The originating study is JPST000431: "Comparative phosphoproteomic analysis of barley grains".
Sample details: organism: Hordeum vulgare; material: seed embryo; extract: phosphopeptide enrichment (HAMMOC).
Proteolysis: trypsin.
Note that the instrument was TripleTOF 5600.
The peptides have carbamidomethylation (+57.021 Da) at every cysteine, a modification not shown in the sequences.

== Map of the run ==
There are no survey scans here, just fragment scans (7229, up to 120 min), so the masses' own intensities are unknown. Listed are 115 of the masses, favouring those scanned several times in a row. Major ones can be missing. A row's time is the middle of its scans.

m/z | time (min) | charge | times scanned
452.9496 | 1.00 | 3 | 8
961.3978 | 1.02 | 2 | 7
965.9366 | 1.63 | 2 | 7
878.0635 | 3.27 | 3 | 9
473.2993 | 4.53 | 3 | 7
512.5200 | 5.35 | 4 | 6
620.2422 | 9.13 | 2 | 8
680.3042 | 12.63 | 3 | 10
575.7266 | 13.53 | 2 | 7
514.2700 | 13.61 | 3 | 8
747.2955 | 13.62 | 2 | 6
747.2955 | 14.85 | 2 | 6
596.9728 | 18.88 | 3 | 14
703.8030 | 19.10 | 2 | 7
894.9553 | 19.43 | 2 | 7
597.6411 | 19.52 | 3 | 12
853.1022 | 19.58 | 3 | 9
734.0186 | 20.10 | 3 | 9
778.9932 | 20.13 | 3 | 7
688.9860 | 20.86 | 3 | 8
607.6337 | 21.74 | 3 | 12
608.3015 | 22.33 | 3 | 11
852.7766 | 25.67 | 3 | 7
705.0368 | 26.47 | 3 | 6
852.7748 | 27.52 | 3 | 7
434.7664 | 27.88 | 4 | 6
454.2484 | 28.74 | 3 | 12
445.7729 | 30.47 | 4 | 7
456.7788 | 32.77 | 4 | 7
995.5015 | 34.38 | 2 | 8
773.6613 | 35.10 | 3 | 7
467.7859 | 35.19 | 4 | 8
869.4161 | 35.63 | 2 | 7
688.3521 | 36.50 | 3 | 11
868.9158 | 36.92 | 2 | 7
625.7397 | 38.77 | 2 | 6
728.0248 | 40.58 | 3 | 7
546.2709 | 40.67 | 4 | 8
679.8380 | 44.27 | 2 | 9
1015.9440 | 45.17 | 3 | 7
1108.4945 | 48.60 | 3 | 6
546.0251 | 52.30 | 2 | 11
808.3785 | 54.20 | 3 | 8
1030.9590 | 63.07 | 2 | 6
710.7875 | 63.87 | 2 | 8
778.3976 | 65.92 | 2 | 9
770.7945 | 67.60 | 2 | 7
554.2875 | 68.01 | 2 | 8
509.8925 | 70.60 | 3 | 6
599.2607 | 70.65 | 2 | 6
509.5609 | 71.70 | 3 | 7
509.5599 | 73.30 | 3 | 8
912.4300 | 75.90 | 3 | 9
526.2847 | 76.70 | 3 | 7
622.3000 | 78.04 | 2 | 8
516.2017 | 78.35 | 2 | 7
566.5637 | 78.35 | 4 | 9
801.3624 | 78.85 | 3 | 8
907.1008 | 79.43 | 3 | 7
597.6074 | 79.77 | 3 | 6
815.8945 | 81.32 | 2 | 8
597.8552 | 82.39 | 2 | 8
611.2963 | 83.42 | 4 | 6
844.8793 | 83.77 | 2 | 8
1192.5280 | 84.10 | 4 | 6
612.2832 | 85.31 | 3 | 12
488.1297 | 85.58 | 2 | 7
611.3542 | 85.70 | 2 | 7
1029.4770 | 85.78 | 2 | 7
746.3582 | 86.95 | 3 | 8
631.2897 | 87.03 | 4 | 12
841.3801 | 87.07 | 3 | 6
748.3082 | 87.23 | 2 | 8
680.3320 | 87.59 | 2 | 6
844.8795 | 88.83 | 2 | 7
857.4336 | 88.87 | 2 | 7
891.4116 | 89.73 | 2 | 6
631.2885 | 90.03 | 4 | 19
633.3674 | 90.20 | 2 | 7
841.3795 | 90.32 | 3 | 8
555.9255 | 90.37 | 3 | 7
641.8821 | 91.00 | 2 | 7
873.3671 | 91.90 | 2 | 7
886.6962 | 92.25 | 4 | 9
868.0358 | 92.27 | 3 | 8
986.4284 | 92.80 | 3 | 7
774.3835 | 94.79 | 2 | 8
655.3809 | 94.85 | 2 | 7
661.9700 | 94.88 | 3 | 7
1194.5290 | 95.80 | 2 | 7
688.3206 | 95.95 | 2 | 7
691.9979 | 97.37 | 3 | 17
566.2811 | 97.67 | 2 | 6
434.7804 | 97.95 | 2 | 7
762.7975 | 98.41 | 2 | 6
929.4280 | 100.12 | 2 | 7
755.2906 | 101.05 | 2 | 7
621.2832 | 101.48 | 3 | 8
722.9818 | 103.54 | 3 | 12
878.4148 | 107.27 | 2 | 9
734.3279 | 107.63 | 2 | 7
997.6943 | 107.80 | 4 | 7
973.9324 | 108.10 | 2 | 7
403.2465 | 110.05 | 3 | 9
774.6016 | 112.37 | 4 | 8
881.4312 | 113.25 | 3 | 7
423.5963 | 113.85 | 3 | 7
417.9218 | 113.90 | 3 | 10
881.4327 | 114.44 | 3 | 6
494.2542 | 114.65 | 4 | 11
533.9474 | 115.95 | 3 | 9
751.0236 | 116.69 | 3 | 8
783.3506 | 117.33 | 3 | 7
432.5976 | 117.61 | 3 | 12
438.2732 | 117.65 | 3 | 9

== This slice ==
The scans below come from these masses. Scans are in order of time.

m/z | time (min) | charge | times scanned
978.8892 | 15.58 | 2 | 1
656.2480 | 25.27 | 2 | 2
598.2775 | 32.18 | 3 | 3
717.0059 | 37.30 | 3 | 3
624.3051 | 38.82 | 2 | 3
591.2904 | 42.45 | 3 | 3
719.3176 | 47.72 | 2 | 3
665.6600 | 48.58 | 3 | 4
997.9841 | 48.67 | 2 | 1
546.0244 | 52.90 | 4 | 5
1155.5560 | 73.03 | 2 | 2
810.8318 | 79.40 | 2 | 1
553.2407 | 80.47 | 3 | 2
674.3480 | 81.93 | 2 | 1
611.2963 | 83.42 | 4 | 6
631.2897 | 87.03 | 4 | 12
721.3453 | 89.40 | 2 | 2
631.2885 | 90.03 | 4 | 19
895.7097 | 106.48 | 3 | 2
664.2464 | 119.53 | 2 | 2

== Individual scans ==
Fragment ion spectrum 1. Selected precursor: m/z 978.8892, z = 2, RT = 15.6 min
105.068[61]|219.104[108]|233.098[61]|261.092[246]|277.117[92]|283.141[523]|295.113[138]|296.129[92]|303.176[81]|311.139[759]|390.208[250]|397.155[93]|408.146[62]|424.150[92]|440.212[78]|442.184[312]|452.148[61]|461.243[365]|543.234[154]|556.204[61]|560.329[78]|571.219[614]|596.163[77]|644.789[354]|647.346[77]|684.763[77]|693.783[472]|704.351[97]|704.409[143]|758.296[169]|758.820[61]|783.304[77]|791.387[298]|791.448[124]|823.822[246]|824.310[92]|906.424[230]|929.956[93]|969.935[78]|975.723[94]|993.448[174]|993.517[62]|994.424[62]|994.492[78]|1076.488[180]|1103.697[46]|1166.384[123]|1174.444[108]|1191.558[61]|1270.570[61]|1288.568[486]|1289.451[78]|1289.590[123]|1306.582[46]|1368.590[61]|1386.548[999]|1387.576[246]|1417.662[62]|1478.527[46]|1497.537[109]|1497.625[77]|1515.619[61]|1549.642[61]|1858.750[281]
Peak labels: 303.18 = y3 +GAR, 390.21 = y4 +S, 461.24 = y5 +A, 647.35 = y7 +SV, 791.39 = y9 +SG, 906.42 = y10 +D, 993.45 = y11 +S, 1386.55 = y14 +PDT(+79.97), 693.78 = y14++, 1515.62 = y15 +E, 758.30 = y15++, 823.82 = y16++ +M, 311.14 = b2 +FY, 442.18 = b3 +M, 571.22 = b4 +E, 783.30 = b6 +PD, 1166.38 = b9 +T(+79.97)SD, 1076.49 = y12-H3PO4, 1288.57 = y14-H3PO4, 644.79 = y14-H3PO4++, 684.76 = y14-H2O++, 1478.53 = b13-H2O, 283.14 = a2, 424.15 = internal YME
Candidate sequences: {"FYMEPDT(+79.97)SDSGSVASGAR": "probable, 90%", "FYMEPDTS(+79.97)DSGSVASGAR": "unlikely, 5%"}

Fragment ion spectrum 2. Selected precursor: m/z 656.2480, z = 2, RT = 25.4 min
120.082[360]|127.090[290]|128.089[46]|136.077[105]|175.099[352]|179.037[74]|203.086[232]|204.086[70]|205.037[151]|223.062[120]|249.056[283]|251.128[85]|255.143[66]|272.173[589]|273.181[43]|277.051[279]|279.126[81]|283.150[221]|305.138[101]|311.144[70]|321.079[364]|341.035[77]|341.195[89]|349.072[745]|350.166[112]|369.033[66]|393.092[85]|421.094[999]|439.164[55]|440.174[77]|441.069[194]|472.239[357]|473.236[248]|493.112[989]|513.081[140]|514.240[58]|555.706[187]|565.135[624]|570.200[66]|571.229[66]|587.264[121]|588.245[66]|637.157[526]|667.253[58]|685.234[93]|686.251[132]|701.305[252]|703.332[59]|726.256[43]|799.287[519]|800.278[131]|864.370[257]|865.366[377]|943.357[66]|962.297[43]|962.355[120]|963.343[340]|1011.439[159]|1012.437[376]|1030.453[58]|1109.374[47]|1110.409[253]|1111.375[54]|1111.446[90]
Peak labels: 272.17 = y2 +PR, 439.16 = y3 +S(+79.97), 570.20 = y4 +M, 685.23 = y5 +D, 799.29 = y6 +N, 962.36 = y7 +Y, 203.09 = b2 +AM, 255.14 = y2-NH3, 341.20 = y3-H3PO4, 472.24 = y4-H3PO4, 587.26 = y5-H3PO4, 701.31 = y6-H3PO4, 864.37 = y7-H3PO4, 1011.44 = y8-H3PO4, 120.08 = imm F, 136.08 = imm Y
Candidate sequences: {"AMFYNDMS(+79.97)PR": "confident, 99%"}

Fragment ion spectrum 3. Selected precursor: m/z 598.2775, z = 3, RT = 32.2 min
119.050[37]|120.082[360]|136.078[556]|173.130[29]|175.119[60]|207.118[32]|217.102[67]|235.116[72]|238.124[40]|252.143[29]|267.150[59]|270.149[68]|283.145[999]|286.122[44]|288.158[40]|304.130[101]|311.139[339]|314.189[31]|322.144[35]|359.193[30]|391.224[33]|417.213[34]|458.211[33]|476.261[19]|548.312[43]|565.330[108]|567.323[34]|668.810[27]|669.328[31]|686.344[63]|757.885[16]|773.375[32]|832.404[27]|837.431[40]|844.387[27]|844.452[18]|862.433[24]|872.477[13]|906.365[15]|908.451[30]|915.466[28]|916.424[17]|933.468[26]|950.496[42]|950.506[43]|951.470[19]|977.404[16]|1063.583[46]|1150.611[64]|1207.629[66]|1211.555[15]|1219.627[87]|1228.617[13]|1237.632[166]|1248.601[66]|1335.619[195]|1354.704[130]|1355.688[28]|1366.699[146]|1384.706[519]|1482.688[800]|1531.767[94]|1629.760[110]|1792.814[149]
Peak labels: 175.12 = y1 +R, 565.33 = y4 +PHR, 1248.60 = y11, 1335.62 = y12 +S, 1482.69 = y13 +F, 1629.76 = y14 +F, 311.14 = b2 +YF, 458.21 = b3 +F, 314.19 = y2-NH3, 548.31 = y4-NH3, 950.50 = y9-H3PO4, 1063.58 = y10-H3PO4, 1150.61 = y11-H3PO4, 1237.63 = y12-H3PO4, 1384.71 = y13-H3PO4, 1531.77 = y14-H3PO4, 283.15 = a2, 1792.81 = precursor, 288.16 = internal SSL, 359.19 = internal SSLA, 120.08 = imm F, 136.08 = imm Y
Candidate sequences: {"YFFSSLAASSS(+79.97)PHRR": "possible, 60%", "YFFSSLAAS(+79.97)SSPHRR": "unlikely, 15%", "YFFSSLAASS(+79.97)SPHRR": "unlikely, 15%", "YFFSS(+79.97)LAASSSPHRR": "unlikely, 10%"}

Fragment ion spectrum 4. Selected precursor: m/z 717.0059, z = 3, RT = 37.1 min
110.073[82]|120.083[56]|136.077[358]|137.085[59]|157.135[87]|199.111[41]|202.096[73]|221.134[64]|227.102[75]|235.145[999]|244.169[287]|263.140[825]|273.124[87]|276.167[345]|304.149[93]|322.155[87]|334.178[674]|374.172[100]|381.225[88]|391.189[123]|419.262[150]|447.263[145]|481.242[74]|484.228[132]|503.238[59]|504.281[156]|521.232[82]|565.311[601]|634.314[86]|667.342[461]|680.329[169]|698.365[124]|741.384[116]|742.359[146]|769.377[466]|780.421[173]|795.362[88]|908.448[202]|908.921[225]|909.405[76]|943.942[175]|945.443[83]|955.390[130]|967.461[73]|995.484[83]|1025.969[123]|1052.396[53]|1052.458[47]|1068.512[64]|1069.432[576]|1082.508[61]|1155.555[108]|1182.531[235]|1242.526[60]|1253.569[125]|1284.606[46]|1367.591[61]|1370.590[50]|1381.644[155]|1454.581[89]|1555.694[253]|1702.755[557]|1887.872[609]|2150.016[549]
Peak labels: 244.17 = y2 +PK, 381.23 = y3 +H, 565.31 = y5 +PS, 680.33 = y6 +D, 795.36 = y7 +D, 955.39 = y8 +C, 1069.43 = y9 +N, 1182.53 = y10 +I, 1253.57 = y11 +A, 1367.59 = y12 +N, 1555.69 = y14 +TS, 1702.76 = y15 +F, 943.94 = y17++ +AI, 263.14 = b2 +VY, 334.18 = b3 +A, 447.26 = b4 +I, 1052.40 = y9-NH3, 235.15 = a2, 322.16 = internal PSH, 110.07 = imm H, 120.08 = imm F, 136.08 = imm Y
Candidate sequences: {"VYAIFTSNAINCDDPSHPK": "confident, 99%"}

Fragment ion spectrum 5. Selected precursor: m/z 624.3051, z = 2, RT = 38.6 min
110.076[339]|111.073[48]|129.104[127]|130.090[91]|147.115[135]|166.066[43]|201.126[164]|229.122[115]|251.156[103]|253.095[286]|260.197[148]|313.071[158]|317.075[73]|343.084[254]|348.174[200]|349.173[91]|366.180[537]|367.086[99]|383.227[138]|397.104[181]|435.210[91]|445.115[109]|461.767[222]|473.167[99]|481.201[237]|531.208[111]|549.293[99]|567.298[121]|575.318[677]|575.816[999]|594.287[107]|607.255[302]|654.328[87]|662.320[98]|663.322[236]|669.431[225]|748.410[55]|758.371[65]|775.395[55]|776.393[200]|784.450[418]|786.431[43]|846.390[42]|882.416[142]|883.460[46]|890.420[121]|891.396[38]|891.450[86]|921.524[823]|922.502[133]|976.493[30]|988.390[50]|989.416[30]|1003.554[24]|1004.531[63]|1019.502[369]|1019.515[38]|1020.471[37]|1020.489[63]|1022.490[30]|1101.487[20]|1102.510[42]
Peak labels: 147.12 = y1 +K, 260.20 = y2 +L, 654.33 = y5 +S(+79.97)LN, 882.42 = y7 +DI, 1019.50 = y8 +H, 229.12 = b2 +DI, 366.18 = b3 +H, 481.20 = b4 +D, 594.29 = b5 +I, 1101.49 = b9, 129.10 = y1-H2O, 669.43 = y6-H3PO4, 784.45 = y7-H3PO4, 921.52 = y8-H3PO4, 663.32 = b6-H3PO4, 776.39 = b7-H3PO4, 890.42 = b8-H3PO4, 201.13 = a2, 575.32 = precursor-H3PO4++, 253.10 = internal HD
Candidate sequences: {"DIHDIS(+79.97)LNLK": "confident, 99%"}

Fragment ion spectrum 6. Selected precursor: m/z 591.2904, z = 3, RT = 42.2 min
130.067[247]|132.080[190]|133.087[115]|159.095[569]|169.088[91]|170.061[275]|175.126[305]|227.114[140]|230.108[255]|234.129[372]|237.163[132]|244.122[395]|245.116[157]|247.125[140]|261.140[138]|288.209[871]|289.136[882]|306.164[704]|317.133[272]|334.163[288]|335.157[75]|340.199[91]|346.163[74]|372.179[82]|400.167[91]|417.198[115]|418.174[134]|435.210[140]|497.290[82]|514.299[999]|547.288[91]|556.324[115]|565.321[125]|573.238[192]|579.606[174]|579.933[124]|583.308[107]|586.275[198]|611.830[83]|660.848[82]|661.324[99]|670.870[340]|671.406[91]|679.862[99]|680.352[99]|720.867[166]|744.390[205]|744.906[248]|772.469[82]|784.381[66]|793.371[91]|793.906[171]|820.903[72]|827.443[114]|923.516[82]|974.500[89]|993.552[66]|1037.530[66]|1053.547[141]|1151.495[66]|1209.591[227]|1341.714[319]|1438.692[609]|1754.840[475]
Peak labels: 288.21 = y2 +IR, 514.30 = y4 +PE, 1037.53 = y8, 1209.59 = y10 +TA, 1438.69 = y12 +TQ, 334.16 = b2 +WF, 435.21 = b3 +T, 583.31 = y5-H3PO4, 556.32 = y10-H3PO4++, 670.87 = y12-H3PO4++, 744.39 = y13-H3PO4++, 784.38 = y13-H2O++, 417.20 = b3-H2O, 306.16 = a2, 159.10 = imm W
Candidate sequences: {"WFTQTASLRS(+79.97)PEIR": "probable, 85%", "WFTQTAS(+79.97)LRSPEIR": "unlikely, 10%"}

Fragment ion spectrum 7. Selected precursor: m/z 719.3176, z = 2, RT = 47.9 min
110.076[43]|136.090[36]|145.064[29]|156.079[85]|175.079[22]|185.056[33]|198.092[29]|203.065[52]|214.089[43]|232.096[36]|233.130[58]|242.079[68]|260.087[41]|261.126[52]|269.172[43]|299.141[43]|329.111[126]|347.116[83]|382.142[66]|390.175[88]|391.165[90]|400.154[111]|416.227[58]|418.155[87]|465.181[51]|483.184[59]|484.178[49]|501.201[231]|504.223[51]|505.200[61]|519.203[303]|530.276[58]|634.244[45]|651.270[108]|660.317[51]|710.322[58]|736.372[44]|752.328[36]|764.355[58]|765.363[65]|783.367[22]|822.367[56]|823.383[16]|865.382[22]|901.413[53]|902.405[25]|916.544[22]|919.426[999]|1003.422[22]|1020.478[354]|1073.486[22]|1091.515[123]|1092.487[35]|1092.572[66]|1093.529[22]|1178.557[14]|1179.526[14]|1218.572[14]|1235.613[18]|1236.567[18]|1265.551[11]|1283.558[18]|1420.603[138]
Peak labels: 156.08 = y1 +H, 416.23 = y3 +FL, 530.28 = y4 +N, 822.37 = y6 +YE, 919.43 = y7 +P, 1020.48 = y8 +T, 1091.52 = y9 +A, 1178.56 = y10 +S, 203.07 = b2 +DS, 260.09 = b3 +G, 347.12 = b4 +S, 418.16 = b5 +A, 519.20 = b6 +T, 901.41 = y7-H2O, 902.41 = y7-NH3, 1073.49 = y9-H2O, 185.06 = b2-H2O, 242.08 = b3-H2O, 329.11 = b4-H2O, 400.15 = b5-H2O, 501.20 = b6-H2O, 1265.55 = b12-NH3, 232.10 = a3, 710.32 = precursor-H2O++, 764.36 = internal PYENFL
Candidate sequences: {"DSGSATPYENFLH": "confident, 99%"}

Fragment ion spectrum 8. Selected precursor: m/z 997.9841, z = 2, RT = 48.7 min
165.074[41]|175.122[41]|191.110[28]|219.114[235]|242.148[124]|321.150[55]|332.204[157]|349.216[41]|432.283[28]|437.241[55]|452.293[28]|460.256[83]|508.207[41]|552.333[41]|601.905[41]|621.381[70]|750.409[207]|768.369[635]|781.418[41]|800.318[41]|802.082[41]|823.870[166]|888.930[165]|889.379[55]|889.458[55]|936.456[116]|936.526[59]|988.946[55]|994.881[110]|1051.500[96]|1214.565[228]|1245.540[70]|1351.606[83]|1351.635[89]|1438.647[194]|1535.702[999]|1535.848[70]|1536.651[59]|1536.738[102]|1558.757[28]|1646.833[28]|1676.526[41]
Peak labels: 621.38 = y5, 750.41 = y6 +E, 1051.50 = y9 +DAD, 1214.57 = y10 +Y, 1351.64 = y11 +H, 1438.65 = y12 +S, 1535.70 = y13 +P, 768.37 = y13++, 888.93 = y15++ +LQ, 219.11 = b2 +AF, 460.26 = b4 +LQ, 1245.54 = b11, 823.87 = y14-NH3++, 242.15 = internal LQ
Candidate sequences: {"AFLQPSHYDADEIAYVR": "confident, 99%"}

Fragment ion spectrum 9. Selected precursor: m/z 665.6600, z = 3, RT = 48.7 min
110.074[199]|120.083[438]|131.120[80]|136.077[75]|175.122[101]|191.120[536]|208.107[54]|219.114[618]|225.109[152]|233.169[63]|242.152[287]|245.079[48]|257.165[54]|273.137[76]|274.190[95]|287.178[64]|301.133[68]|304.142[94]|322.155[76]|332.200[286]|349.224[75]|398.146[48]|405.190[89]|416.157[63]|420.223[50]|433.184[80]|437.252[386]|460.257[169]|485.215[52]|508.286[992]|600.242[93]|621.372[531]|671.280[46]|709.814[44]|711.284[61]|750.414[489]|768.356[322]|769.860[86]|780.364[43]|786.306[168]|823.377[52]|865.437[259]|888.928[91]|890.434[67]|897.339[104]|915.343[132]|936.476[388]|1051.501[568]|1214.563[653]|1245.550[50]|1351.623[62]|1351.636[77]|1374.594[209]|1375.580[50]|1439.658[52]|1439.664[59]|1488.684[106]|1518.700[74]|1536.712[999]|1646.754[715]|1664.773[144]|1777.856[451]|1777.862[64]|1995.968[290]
The same neutral mass as scan 8, in a different charge state and at about the same time. The peaks in common include that scan's b11, y5, y6, y9, y10, y11, y13++ and y15++.
Peak labels: 175.12 = y1 +R, 274.19 = y2 +V, 437.25 = y3 +Y, 508.29 = y4 +A, 621.37 = y5 +I, 750.41 = y6 +E, 865.44 = y7 +D, 936.48 = y8 +A, 1051.50 = y9 +D, 1214.56 = y10 +Y, 1351.62 = y11 +H, 768.36 = y13++ +PS, 888.93 = y15++ +LQ, 219.11 = b2 +AF, 332.20 = b3 +L, 460.26 = b4 +Q, 1245.55 = b11, 1374.59 = b12 +E, 257.17 = y2-NH3, 420.22 = y3-NH3, 1518.70 = y13-NH3, 1646.75 = y14-NH3, 823.38 = y14-H2O++, 191.12 = a2, 416.16 = internal HYD, 485.22 = internal PSHY, 600.24 = internal PSHYD, 671.28 = internal PSHYDA, 120.08 = imm F, 136.08 = imm Y
Candidate sequences: {"AFLQPSHYDADEIAYVR": "confident, 99%"}

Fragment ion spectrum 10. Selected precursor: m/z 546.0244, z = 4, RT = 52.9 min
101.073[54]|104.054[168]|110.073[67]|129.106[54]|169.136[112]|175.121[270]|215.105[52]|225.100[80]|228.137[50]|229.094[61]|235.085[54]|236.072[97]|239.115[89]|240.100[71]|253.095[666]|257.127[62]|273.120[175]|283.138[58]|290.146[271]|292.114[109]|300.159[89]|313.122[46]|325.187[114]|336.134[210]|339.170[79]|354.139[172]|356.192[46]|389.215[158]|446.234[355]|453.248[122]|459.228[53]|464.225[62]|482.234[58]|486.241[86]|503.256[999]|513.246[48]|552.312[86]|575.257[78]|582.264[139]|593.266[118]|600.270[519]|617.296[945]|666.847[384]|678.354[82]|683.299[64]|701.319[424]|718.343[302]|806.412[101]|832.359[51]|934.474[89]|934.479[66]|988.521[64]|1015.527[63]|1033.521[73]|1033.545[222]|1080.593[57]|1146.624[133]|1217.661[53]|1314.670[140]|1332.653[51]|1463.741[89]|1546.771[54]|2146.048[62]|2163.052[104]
Peak labels: 175.12 = y1 +R, 290.15 = y2 +D, 389.22 = y3 +V, 446.23 = y4 +G, 503.26 = y5 +G, 617.30 = y6 +N, 718.34 = y7 +T, 1033.52 = y19++, 253.10 = b2 +DH, 354.14 = b3 +T, 482.23 = b4 +K, 678.35 = b6 +PV, 806.41 = b7 +Q, 934.47 = b8 +Q, 1033.55 = b9 +V, 1146.62 = b10 +L, 1217.66 = b11 +A, 666.85 = b12++ +D, 1463.74 = b13 +M, 273.12 = y2-NH3, 215.11 = y4-NH3++, 600.27 = y6-NH3, 701.32 = y7-NH3, 832.36 = y8-NH3, 235.09 = b2-H2O, 336.13 = b3-H2O, 464.23 = b4-H2O, 459.23 = b8-NH3++, 1015.53 = b9-H2O, 1314.67 = b12-H2O, 1546.77 = b14-H2O, 225.10 = a2, 229.09 = internal NGG, 239.12 = internal HT, 325.19 = internal PVQ, 356.19 = internal VQQ, 453.25 = internal PVQQ, 552.31 = internal PVQQV, 104.05 = imm M, 110.07 = imm H
Candidate sequences: {"DHTKPVQQVLADMTNGGVDR": "confident, 99%"}

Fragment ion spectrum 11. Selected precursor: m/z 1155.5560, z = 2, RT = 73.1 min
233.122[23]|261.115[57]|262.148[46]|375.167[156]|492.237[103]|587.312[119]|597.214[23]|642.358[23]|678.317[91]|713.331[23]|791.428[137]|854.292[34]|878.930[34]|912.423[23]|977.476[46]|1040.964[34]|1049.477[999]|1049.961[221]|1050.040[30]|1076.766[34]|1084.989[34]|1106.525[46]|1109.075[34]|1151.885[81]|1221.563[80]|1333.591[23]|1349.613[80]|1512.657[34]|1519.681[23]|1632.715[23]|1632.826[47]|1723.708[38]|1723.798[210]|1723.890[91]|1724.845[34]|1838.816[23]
Peak labels: 262.15 = y2 +SR, 492.24 = y4 +TE, 678.32 = y5 +W, 1106.53 = y9, 1221.56 = y10 +D, 1349.61 = y11 +Q, 1512.66 = y12 +Y, 1723.80 = y14 +PN, 1049.48 = y17++ +PYN, 587.31 = b5, 1333.59 = b11, 1519.68 = b13 +SV, 1040.96 = y17-NH3++
Candidate sequences: {"LVPYNPNYQDESVLWTESR": "confident, 99%"}

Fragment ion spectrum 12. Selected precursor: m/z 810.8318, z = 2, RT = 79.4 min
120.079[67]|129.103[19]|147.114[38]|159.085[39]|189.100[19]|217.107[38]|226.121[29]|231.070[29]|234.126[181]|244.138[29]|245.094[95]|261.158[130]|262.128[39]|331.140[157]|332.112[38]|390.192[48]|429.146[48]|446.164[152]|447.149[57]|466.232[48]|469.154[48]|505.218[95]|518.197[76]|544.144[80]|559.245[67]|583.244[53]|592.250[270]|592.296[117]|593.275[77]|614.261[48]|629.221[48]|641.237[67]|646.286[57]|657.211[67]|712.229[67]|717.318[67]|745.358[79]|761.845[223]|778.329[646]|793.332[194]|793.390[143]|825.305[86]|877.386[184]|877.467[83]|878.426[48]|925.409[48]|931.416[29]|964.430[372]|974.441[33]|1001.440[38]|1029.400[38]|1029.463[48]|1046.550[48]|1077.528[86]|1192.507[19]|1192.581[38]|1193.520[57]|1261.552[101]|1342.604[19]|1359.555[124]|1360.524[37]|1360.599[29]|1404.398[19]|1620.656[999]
Peak labels: 147.11 = y1 +K, 261.16 = y2 +N, 390.19 = y3 +E, 505.22 = y4 +D, 592.25 = y5 +S, 778.33 = y6 +W, 964.43 = y8 +SV, 1077.53 = y9 +L, 1359.56 = y11 +S(+79.97)D, 544.14 = b4, 1029.40 = b8, 1360.52 = b11 +SDE, 129.10 = y1-H2O, 1261.55 = y11-H3PO4, 245.09 = b2-NH3, 331.14 = b3-H3PO4, 446.16 = b4-H3PO4, 559.25 = b5-H3PO4, 646.29 = b6-H3PO4, 745.36 = b7-H3PO4, 825.31 = b7-H2O, 931.42 = b8-H3PO4, 234.13 = a2, 761.85 = precursor-H3PO4++, 1620.66 = precursor, 120.08 = imm F
Candidate sequences: {"NFS(+79.97)DLSVWSDENK": "confident, 99%"}

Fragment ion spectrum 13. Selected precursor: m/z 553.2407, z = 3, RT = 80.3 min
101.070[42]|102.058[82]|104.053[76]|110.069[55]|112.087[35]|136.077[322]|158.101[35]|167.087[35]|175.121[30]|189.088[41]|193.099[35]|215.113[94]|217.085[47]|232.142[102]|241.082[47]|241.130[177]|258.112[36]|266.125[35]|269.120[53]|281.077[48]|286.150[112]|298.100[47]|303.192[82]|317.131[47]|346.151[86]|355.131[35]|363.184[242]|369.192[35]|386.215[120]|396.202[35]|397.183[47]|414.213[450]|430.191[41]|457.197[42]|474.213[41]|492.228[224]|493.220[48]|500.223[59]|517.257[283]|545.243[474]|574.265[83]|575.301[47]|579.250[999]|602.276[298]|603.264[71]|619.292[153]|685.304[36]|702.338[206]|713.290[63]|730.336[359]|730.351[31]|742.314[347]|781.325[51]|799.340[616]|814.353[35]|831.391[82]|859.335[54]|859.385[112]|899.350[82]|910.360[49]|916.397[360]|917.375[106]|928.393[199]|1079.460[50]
Peak labels: 175.12 = y1 +R, 232.14 = y2 +G, 363.18 = y3 +M, 492.23 = y4 +E, 579.25 = y5 +S, 742.31 = y6 +Y, 799.34 = y7 +G, 928.39 = y8 +E, 286.15 = b2 +RE, 414.21 = b3 +Q, 545.24 = b4 +M, 602.28 = b5 +G, 730.34 = b6 +Q, 859.39 = b7 +E, 430.19 = b7++, 916.40 = b8 +G, 1079.46 = b9 +Y, 215.11 = y2-NH3, 346.15 = y3-NH3, 474.21 = y4-H2O, 781.33 = y7-H2O, 910.36 = y8-H2O, 269.12 = b2-NH3, 396.20 = b3-H2O, 397.18 = b3-NH3, 713.29 = b6-NH3, 899.35 = b8-NH3, 386.22 = a3, 517.26 = a4, 702.34 = a6, 189.09 = internal SE-CO, 217.09 = internal SE, 258.11 = internal EQ, 317.13 = internal QMG, 104.05 = imm M, 112.09 = imm R-NH3, 136.08 = imm Y
Candidate sequences: {"REQMGQEGYSEMGR": "confident, 99%"}

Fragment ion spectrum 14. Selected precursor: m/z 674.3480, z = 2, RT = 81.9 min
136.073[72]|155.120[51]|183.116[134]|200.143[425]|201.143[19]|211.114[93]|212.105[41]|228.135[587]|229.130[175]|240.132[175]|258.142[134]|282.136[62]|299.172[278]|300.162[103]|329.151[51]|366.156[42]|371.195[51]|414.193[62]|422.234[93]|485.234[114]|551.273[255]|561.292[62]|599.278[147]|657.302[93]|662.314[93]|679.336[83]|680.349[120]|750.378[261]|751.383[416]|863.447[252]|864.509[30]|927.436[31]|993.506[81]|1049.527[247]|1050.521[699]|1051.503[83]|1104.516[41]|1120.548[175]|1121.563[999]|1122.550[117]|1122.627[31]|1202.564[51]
Peak labels: 422.23 = y3 +FQK, 551.27 = y4 +E, 679.34 = y5 +Q, 750.38 = y6 +A, 863.45 = y7 +I, 1049.53 = y9 +GE, 1120.55 = y10 +A, 228.14 = b2 +NL, 299.17 = b3 +A, 485.23 = b5 +GE, 258.14 = y2-NH3, 662.31 = y5-NH3, 200.14 = a2
Candidate sequences: {"NLAGEIAQEFQK": "confident, 99%"}

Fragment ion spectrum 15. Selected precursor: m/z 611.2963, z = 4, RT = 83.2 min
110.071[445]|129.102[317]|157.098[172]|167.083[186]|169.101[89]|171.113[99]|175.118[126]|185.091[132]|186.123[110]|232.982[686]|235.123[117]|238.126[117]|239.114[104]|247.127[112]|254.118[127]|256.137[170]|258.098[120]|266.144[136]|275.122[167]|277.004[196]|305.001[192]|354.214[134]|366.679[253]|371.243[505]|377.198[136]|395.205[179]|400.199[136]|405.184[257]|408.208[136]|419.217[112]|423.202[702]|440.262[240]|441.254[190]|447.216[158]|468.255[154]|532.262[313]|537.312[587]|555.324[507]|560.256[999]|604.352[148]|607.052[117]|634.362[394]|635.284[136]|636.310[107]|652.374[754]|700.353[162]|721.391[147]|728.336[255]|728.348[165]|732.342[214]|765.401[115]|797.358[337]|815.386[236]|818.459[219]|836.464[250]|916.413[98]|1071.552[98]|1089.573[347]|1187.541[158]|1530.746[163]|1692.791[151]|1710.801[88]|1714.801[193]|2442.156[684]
Peak labels: 175.12 = y1 +R, 371.24 = y3 +PV, 186.12 = y3++, 635.28 = y5 +PS(+79.97), 732.34 = y6 +P, 366.68 = y6++, 916.41 = y8 +PS, 1187.54 = y11 +PSS, 1530.75 = y15, 1714.80 = y17 +SP, 185.09 = b2 +(+42.01)-AA, 423.20 = b4 +TH, 560.26 = b5 +H, 728.35 = b7 +PA, 815.39 = b8 +S, 419.22 = b13+++, 1710.80 = b18, 354.21 = y3-NH3, 440.26 = y4-H3PO4, 537.31 = y5-H3PO4, 634.36 = y6-H3PO4, 721.39 = y7-H3PO4, 818.46 = y8-H3PO4, 1089.57 = y11-H3PO4, 765.40 = y16-H3PO4++, 167.08 = b2-H2O, 405.18 = b4-H2O, 797.36 = b8-H2O, 1692.79 = b18-H2O, 157.10 = a2, 395.21 = a4, 532.26 = a5, 700.35 = a7, 2442.16 = precursor, 239.11 = internal TH, 247.13 = internal HH-CO, 275.12 = internal HH, 110.07 = imm H
Candidate sequences: {"(+42.01)-AATHHPASPTGGKPSSPSPPS(+79.97)PVR": "probable, 90%", "(+42.01)-AATHHPASPTGGKPSSPS(+79.97)PPSPVR": "unlikely, 5%"}

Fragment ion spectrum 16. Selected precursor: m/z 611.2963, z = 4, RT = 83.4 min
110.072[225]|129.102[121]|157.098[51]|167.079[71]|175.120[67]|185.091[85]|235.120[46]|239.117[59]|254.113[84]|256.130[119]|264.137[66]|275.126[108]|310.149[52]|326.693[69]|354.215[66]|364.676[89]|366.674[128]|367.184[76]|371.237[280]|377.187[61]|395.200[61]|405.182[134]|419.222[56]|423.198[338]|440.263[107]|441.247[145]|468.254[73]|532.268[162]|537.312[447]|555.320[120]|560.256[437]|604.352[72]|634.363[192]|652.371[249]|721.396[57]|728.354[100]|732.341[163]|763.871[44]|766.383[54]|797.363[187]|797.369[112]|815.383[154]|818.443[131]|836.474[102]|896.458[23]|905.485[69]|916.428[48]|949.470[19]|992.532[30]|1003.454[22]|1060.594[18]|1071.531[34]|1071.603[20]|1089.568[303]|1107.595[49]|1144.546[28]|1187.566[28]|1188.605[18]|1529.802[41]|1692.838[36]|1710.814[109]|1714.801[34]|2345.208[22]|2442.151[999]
Same precursor as scan 15 and at about the same time. The peaks in common include scan 15's b8, b18, y1, y3, y6, y6++, y8 and y17.
Peak labels: 175.12 = y1 +R, 371.24 = y3 +PV, 732.34 = y6 +PPS(+79.97), 366.67 = y6++, 916.43 = y8 +PS, 1003.45 = y9 +S, 1714.80 = y17, 185.09 = b2 +(+42.01)-AA, 423.20 = b4 +TH, 560.26 = b5 +H, 728.35 = b7 +PA, 364.68 = b7++, 815.38 = b8 +S, 763.87 = b16++, 1710.81 = b18 +PS, 354.22 = y3-NH3, 440.26 = y4-H3PO4, 537.31 = y5-H3PO4, 634.36 = y6-H3PO4, 721.40 = y7-H3PO4, 818.44 = y8-H3PO4, 905.49 = y9-H3PO4, 992.53 = y10-H3PO4, 1089.57 = y11-H3PO4, 1529.80 = y16-H3PO4, 167.08 = b2-H2O, 405.18 = b4-H2O, 797.37 = b8-H2O, 157.10 = a2, 395.20 = a4, 2442.15 = precursor, 235.12 = internal HP, 256.13 = internal PAS, 275.13 = internal HH, 310.15 = internal ATH, 441.25 = internal PTGGK, 110.07 = imm H
Candidate sequences: {"(+42.01)-AATHHPASPTGGKPSSPSPPS(+79.97)PVR": "confident, 98%"}

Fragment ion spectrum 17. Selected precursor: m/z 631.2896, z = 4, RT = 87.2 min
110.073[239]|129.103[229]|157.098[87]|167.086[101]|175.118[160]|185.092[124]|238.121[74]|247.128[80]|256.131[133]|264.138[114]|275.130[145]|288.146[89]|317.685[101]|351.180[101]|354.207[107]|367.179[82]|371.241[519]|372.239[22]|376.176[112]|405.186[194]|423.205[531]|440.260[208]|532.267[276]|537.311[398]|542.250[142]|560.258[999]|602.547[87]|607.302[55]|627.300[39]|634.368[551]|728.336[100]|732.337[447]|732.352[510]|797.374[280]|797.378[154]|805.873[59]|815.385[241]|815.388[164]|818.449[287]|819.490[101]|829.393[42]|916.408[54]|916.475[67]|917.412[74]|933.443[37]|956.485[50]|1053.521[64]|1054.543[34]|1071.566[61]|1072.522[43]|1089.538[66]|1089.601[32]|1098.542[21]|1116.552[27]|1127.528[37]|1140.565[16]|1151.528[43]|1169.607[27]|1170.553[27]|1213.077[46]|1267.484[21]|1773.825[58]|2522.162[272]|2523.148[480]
Compared with scan 15, this peptide measures about 79.97 Da heavier. The peaks in common include that scan's b2, b4, b5, b7, b8, y1, y3 and y6.
Peak labels: 175.12 = y1 +R, 371.24 = y3 +PV, 732.34 = y6 +PPS(+79.97), 185.09 = b2 +(+42.01)-AA, 423.21 = b4 +TH, 560.26 = b5 +H, 728.34 = b7 +PA, 815.39 = b8 +S, 1127.53 = b12, 354.21 = y3-NH3, 440.26 = y4-H3PO4, 537.31 = y5-H3PO4, 634.37 = y6-H3PO4, 317.69 = y6-H3PO4++, 818.45 = y8-H3PO4, 405.19 = b4-H2O, 542.25 = b5-H2O, 797.37 = b8-H2O, 157.10 = a2, 256.13 = internal PAS, 110.07 = imm H
Candidate sequences: {"(+42.01)-AATHHPASPTGGKPSS(+79.97)PSPPS(+79.97)PVR": "likely, 70%", "(+42.01)-AATHHPASPTGGKPS(+79.97)SPSPPS(+79.97)PVR": "unlikely, 20%"}

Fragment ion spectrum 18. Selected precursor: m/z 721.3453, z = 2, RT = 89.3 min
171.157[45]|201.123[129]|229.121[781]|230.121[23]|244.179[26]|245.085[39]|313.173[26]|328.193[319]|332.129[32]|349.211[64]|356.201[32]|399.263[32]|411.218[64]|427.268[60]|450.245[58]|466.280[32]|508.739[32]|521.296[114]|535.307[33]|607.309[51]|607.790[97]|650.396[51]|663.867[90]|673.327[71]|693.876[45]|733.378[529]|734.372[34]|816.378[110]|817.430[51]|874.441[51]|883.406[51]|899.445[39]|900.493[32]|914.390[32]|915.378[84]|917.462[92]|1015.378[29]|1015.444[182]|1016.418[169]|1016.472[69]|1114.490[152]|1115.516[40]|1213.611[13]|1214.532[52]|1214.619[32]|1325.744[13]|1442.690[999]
Peak labels: 349.21 = y3 +TTK, 521.30 = y5 +AT, 733.38 = y7 +PD, 914.39 = y8 +T(+79.97), 1015.44 = y9 +T, 229.12 = b2 +VE, 328.19 = b3 +V, 917.46 = y9-H3PO4, 201.12 = a2
Candidate sequences: {"VEVVTT(+79.97)PDATTTK": "probable, 90%", "VEVVT(+79.97)TPDATTTK": "unlikely, 10%"}

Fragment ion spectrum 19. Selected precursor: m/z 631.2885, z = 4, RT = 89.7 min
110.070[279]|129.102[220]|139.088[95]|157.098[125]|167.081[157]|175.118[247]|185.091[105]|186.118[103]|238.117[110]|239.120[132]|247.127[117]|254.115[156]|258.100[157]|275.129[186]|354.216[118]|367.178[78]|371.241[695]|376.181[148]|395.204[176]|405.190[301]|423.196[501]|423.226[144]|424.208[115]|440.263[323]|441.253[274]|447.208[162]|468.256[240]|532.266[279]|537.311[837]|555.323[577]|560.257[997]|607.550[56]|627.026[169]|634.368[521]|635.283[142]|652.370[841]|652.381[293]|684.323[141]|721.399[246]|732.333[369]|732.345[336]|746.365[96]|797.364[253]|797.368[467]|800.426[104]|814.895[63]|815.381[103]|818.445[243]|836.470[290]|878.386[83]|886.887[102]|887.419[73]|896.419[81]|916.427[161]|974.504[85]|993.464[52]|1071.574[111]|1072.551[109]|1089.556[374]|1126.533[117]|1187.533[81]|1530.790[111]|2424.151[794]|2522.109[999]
Against scan 15, the neutral mass is about 79.97 Da heavier. Shared peaks include scan 15's b4, b5, y1, y3, y5, y6, y8 and y11.
Peak labels: 175.12 = y1 +R, 371.24 = y3 +PV, 635.28 = y5 +PS(+79.97), 732.35 = y6 +P, 916.43 = y8 +PS, 1187.53 = y11 +PSS, 185.09 = b2 +(+42.01)-AA, 423.20 = b4 +TH, 560.26 = b5 +H, 354.22 = y3-NH3, 440.26 = y4-H3PO4, 537.31 = y5-H3PO4, 634.37 = y6-H3PO4, 721.40 = y7-H3PO4, 818.45 = y8-H3PO4, 1089.56 = y11-H3PO4, 167.08 = b2-H2O, 405.19 = b4-H2O, 797.37 = b8-H3PO4, 886.89 = b18-H2O++, 157.10 = a2, 395.20 = a4, 627.03 = precursor-NH3++++, 2522.11 = precursor, 447.21 = internal ATHH, 110.07 = imm H
Candidate sequences: {"(+42.01)-AATHHPAS(+79.97)PTGGKPSSPSPPS(+79.97)PVR": "possible, 55%", "(+42.01)-AATHHPASPT(+79.97)GGKPSSPSPPS(+79.97)PVR": "unlikely, 30%", "other": "unlikely, 15%"}

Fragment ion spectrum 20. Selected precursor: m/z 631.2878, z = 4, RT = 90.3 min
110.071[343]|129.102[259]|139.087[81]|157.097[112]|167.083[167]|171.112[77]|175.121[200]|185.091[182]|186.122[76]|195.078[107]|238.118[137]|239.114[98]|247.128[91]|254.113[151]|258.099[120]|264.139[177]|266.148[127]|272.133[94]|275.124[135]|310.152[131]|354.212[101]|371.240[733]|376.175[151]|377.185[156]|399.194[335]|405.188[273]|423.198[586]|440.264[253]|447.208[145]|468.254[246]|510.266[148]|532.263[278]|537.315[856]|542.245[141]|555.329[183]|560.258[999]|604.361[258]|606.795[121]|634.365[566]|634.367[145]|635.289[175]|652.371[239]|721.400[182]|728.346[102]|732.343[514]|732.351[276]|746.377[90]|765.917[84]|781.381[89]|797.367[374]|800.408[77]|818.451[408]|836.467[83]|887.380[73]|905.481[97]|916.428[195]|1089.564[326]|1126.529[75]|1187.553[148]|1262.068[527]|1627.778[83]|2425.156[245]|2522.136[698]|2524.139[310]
Relative to scan 15, this peptide measures about 79.97 Da heavier. Recurring here: that scan's b7, y1, y3, y3++, y5, y6, y8 and y11.
Peak labels: 175.12 = y1 +R, 371.24 = y3 +PV, 186.12 = y3++, 635.29 = y5 +PS(+79.97), 732.34 = y6 +P, 916.43 = y8 +PS, 1187.55 = y11 +PSS, 1627.78 = y16, 185.09 = b2 +(+42.01)-AA, 423.20 = b4 +TH, 560.26 = b5 +H, 728.35 = b7 +PA, 354.21 = y3-NH3, 440.26 = y4-H3PO4, 537.32 = y5-H3PO4, 634.37 = y6-H3PO4, 721.40 = y7-H3PO4, 818.45 = y8-H3PO4, 905.48 = y9-H3PO4, 1089.56 = y11-H3PO4, 167.08 = b2-H2O, 405.19 = b4-H2O, 542.25 = b5-H2O, 797.37 = b8-H3PO4, 887.38 = b18-NH3++, 157.10 = a2, 532.26 = a5, 606.80 = precursor-H3PO4++++, 239.11 = internal TH, 247.13 = internal HH-CO, 275.12 = internal HH, 310.15 = internal ATH, 376.18 = internal THH, 447.21 = internal ATHH, 110.07 = imm H
Candidate sequences: {"(+42.01)-AATHHPAS(+79.97)PTGGKPSSPSPPS(+79.97)PVR": "confident, 98%"}

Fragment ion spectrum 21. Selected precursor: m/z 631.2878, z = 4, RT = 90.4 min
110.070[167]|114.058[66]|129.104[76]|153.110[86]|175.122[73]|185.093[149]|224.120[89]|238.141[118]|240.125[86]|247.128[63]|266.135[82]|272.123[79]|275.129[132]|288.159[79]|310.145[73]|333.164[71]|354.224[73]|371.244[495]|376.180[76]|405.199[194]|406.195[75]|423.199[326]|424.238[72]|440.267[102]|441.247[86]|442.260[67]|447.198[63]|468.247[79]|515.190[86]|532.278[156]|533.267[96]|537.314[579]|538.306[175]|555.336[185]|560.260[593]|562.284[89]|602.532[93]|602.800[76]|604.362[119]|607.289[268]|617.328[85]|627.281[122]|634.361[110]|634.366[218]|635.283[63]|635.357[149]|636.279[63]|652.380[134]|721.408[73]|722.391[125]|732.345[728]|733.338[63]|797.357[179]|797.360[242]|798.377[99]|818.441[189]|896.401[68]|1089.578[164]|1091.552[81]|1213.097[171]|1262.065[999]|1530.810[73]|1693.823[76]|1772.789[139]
Same precursor as scan 20 and at about the same time. A modification may sit on another residue here, which would move the fragments between the two sites. Shared peaks include scan 20's b2, b4, b5, y1 and y3.
Peak labels: 175.12 = y1 +R, 371.24 = y3 +PV, 555.34 = y5 +PS, 652.38 = y6 +P, 185.09 = b2 +(+42.01)-AA, 423.20 = b4 +TH, 560.26 = b5 +H, 440.27 = y4-H2O, 441.25 = y4-NH3, 537.31 = y5-H2O, 538.31 = y5-NH3, 634.37 = y6-H2O, 635.36 = y6-NH3, 721.41 = y7-H3PO4, 818.44 = y8-H3PO4, 1089.58 = y11-H3PO4, 797.36 = b8-H3PO4, 1772.79 = b18-H3PO4, 110.07 = imm H
Candidate sequences: {"(+42.01)-AATHHPAS(+79.97)PTGGKPSSPS(+79.97)PPSPVR": "possible, 50%", "(+42.01)-AATHHPAS(+79.97)PTGGKPSS(+79.97)PSPPSPVR": "unlikely, 15%", "(+42.01)-AATHHPAS(+79.97)PTGGKPSSPSPPS(+79.97)PVR": "unlikely, 10%", "(+42.01)-AATHHPAS(+79.97)PTGGKPS(+79.97)SPSPPSPVR": "unlikely, 5%", "other": "unlikely, 20%"}

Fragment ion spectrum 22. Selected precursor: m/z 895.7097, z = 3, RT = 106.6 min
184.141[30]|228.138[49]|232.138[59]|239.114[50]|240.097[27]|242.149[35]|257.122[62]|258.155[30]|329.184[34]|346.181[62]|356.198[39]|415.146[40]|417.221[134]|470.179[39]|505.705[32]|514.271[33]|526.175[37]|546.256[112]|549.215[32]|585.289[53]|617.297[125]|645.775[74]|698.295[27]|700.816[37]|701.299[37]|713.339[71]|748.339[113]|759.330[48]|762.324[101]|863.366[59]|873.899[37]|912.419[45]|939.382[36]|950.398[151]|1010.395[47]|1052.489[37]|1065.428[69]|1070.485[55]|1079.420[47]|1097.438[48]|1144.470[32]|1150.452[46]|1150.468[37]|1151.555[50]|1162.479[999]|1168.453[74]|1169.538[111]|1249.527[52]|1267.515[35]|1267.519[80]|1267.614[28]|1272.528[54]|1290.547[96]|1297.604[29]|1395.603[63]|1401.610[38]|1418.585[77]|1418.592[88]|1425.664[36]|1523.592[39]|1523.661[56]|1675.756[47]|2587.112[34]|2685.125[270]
Peak labels: 232.14 = y2 +GR, 346.18 = y3 +N, 417.22 = y4 +A, 546.26 = y5 +E, 617.30 = y6 +A, 748.34 = y7 +M, 863.37 = y8 +D, 950.40 = y9 +S, 1065.43 = y10 +D, 1162.48 = y11 +P, 1290.55 = y12 +Q, 645.78 = y12++, 1418.59 = y13 +Q, 759.33 = y14++ +V, 1675.76 = y16 +SA, 873.90 = y17++ +A, 242.15 = b2 +LQ, 329.18 = b3 +S, 1010.40 = b10, 1097.44 = b11 +S, 1168.45 = b12 +A, 1267.52 = b13 +V, 1395.60 = b14 +Q, 1523.66 = b15 +Q, 1144.47 = y11-H2O, 1272.53 = y12-H2O, 701.30 = y13-NH3++, 912.42 = b10-H3PO4, 1079.42 = b11-H2O, 1070.49 = b12-H3PO4, 1150.45 = b12-H2O, 1169.54 = b13-H3PO4, 1249.53 = b13-H2O, 1297.60 = b14-H3PO4, 1425.66 = b15-H3PO4, 2685.13 = precursor, 415.15 = internal PDSD
Candidate sequences: {"LQSS(+79.97)GSGNQASAVQQPDSDMAEANGR": "possible, 50%", "LQSSGS(+79.97)GNQASAVQQPDSDMAEANGR": "possible, 40%", "LQS(+79.97)SGSGNQASAVQQPDSDMAEANGR": "unlikely, 5%"}

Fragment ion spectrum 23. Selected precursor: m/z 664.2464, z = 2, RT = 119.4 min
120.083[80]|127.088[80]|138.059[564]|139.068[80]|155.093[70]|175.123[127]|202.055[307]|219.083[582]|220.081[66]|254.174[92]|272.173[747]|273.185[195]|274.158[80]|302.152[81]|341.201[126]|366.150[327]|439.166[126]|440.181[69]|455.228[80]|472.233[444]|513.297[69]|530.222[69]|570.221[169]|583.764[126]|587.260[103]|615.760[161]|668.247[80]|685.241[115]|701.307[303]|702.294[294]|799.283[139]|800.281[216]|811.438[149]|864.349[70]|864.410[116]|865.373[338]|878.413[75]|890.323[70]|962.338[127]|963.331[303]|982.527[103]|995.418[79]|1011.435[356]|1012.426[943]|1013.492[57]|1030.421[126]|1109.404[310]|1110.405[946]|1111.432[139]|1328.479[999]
Relative to scan 2, the neutral mass is about 16.00 Da heavier. The peaks in common include that scan's y2, y3, y5, y6 and y7. Shifted by that mass: that scan's b2 to 219.08.
Peak labels: 272.17 = y2 +PR, 439.17 = y3 +S(+79.97), 570.22 = y4 +M, 685.24 = y5 +D, 799.28 = y6 +N, 962.34 = y7 +Y, 1109.40 = y8 +F, 219.08 = b2 +AM(+15.99), 366.15 = b3 +F, 472.23 = y4-H3PO4, 587.26 = y5-H3PO4, 701.31 = y6-H3PO4, 1011.44 = y8-H3PO4, 302.15 = b3-CH4SO, 120.08 = imm F
Candidate sequences: {"AM(+15.99)FYNDMS(+79.97)PR": "confident, 99%"}

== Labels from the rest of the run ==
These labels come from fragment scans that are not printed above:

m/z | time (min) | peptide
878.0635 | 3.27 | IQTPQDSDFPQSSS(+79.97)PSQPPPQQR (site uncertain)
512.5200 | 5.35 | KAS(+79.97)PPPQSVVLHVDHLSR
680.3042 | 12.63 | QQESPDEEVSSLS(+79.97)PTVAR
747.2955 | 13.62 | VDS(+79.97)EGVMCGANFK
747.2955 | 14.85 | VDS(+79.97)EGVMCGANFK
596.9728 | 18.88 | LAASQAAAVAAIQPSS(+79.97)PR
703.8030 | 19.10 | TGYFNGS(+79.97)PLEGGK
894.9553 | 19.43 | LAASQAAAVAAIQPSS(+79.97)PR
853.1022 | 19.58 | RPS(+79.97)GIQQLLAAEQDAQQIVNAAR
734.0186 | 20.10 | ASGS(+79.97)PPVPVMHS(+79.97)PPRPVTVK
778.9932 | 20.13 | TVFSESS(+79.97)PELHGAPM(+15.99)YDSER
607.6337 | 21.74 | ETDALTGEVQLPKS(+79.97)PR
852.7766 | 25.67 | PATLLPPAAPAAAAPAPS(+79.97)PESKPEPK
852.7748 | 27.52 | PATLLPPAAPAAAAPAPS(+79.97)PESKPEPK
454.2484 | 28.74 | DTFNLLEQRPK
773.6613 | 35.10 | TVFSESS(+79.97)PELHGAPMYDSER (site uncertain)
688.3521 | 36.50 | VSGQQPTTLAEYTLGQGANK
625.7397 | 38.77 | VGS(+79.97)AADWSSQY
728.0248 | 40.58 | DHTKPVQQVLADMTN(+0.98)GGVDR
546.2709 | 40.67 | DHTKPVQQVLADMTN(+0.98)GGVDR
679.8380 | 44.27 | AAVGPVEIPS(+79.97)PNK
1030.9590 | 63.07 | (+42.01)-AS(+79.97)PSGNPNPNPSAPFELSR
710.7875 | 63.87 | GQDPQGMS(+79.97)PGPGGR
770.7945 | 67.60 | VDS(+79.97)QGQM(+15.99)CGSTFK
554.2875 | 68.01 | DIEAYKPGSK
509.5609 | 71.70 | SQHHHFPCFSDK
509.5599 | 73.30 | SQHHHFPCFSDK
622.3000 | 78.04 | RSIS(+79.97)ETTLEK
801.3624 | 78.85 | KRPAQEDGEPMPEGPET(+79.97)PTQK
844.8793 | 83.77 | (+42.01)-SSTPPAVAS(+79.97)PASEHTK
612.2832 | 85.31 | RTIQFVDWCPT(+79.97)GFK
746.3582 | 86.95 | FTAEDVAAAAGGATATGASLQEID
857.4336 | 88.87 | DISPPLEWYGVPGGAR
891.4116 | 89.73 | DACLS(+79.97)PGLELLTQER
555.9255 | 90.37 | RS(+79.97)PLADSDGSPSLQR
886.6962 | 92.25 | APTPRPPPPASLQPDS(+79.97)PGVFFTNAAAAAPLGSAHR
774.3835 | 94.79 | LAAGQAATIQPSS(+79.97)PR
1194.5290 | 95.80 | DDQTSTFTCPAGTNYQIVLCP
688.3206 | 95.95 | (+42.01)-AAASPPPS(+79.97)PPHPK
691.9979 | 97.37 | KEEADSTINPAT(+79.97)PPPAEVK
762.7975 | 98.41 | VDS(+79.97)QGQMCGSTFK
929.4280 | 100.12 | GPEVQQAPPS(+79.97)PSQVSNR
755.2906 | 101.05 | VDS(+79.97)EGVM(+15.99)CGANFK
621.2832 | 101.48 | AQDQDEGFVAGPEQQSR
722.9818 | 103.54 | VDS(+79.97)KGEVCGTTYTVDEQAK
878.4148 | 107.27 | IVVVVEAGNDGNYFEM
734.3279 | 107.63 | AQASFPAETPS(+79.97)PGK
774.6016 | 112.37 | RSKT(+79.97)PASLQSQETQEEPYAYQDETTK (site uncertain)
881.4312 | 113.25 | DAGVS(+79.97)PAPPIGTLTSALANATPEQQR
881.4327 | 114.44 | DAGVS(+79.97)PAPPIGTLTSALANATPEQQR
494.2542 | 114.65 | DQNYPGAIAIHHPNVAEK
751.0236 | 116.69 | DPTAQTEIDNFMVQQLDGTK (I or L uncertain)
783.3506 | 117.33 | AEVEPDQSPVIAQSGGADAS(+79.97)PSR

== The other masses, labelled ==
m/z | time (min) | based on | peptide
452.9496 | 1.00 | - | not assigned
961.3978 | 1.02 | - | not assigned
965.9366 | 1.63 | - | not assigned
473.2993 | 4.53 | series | likely an ethoxylated polymer, one of a series with steps of C2H4O
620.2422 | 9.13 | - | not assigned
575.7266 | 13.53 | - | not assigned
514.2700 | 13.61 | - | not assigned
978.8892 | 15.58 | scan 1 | FYMEPDT(+79.97)SDSGSVASGAR (site uncertain)
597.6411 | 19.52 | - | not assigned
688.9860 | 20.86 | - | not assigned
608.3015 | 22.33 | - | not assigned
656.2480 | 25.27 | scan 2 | AMFYNDMS(+79.97)PR
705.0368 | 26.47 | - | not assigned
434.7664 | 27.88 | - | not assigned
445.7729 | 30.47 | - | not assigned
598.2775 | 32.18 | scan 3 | YFFSSLAASSS(+79.97)PHRR (site uncertain)
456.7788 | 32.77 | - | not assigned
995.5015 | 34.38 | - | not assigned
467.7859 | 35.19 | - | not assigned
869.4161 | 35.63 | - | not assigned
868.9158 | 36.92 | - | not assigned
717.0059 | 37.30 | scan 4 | VYAIFTSNAINCDDPSHPK
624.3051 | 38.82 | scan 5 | DIHDIS(+79.97)LNLK
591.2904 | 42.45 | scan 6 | WFTQTASLRS(+79.97)PEIR (site uncertain)
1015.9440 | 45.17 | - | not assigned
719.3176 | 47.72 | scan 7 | DSGSATPYENFLH
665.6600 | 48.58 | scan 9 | AFLQPSHYDADEIAYVR
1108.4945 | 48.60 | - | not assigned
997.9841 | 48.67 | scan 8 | AFLQPSHYDADEIAYVR
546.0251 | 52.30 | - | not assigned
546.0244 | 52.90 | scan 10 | DHTKPVQQVLADMTNGGVDR
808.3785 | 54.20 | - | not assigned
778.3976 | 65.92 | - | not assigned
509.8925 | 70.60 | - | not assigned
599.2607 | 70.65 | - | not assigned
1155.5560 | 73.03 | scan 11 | LVPYNPNYQDESVLWTESR
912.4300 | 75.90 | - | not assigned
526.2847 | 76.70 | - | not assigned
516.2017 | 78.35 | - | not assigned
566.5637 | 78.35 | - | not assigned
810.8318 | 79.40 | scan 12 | NFS(+79.97)DLSVWSDENK
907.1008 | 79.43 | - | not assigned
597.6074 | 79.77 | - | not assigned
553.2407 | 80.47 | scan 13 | REQMGQEGYSEMGR
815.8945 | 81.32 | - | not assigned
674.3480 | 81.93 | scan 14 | NLAGEIAQEFQK
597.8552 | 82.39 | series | likely an ethoxylated polymer, one of a series with steps of C2H4O
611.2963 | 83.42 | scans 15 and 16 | (+42.01)-AATHHPASPTGGKPSSPSPPS(+79.97)PVR
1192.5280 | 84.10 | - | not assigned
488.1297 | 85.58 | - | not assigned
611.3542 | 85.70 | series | likely an ethoxylated polymer, one of a series with steps of C2H4O
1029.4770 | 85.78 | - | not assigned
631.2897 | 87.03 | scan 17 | (+42.01)-AATHHPASPTGGKPSS(+79.97)PSPPS(+79.97)PVR (site uncertain)
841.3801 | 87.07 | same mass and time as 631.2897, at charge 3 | (+42.01)-AATHHPASPTGGKPSS(+79.97)PSPPS(+79.97)PVR (site uncertain)
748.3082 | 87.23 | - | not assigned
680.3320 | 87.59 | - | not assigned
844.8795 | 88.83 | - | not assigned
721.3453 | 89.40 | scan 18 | VEVVTT(+79.97)PDATTTK (site uncertain)
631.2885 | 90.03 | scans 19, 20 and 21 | (+42.01)-AATHHPAS(+79.97)PTGGKPSSPSPPS(+79.97)PVR
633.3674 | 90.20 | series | likely an ethoxylated polymer, one of a series with steps of C2H4O
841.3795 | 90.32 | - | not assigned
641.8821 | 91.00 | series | likely an ethoxylated polymer, one of a series with steps of C2H4O
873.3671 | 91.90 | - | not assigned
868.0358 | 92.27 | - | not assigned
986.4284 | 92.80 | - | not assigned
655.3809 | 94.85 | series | likely an ethoxylated polymer, one of a series with steps of C2H4O
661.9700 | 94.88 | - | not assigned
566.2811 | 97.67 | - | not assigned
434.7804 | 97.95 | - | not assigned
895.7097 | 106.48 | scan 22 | LQSS(+79.97)GSGNQASAVQQPDSDMAEANGR (site uncertain)
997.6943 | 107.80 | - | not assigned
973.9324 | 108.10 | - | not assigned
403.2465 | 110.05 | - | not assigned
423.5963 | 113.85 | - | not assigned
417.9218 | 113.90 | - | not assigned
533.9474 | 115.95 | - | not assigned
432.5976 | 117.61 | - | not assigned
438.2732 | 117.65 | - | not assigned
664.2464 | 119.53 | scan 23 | AM(+15.99)FYNDMS(+79.97)PR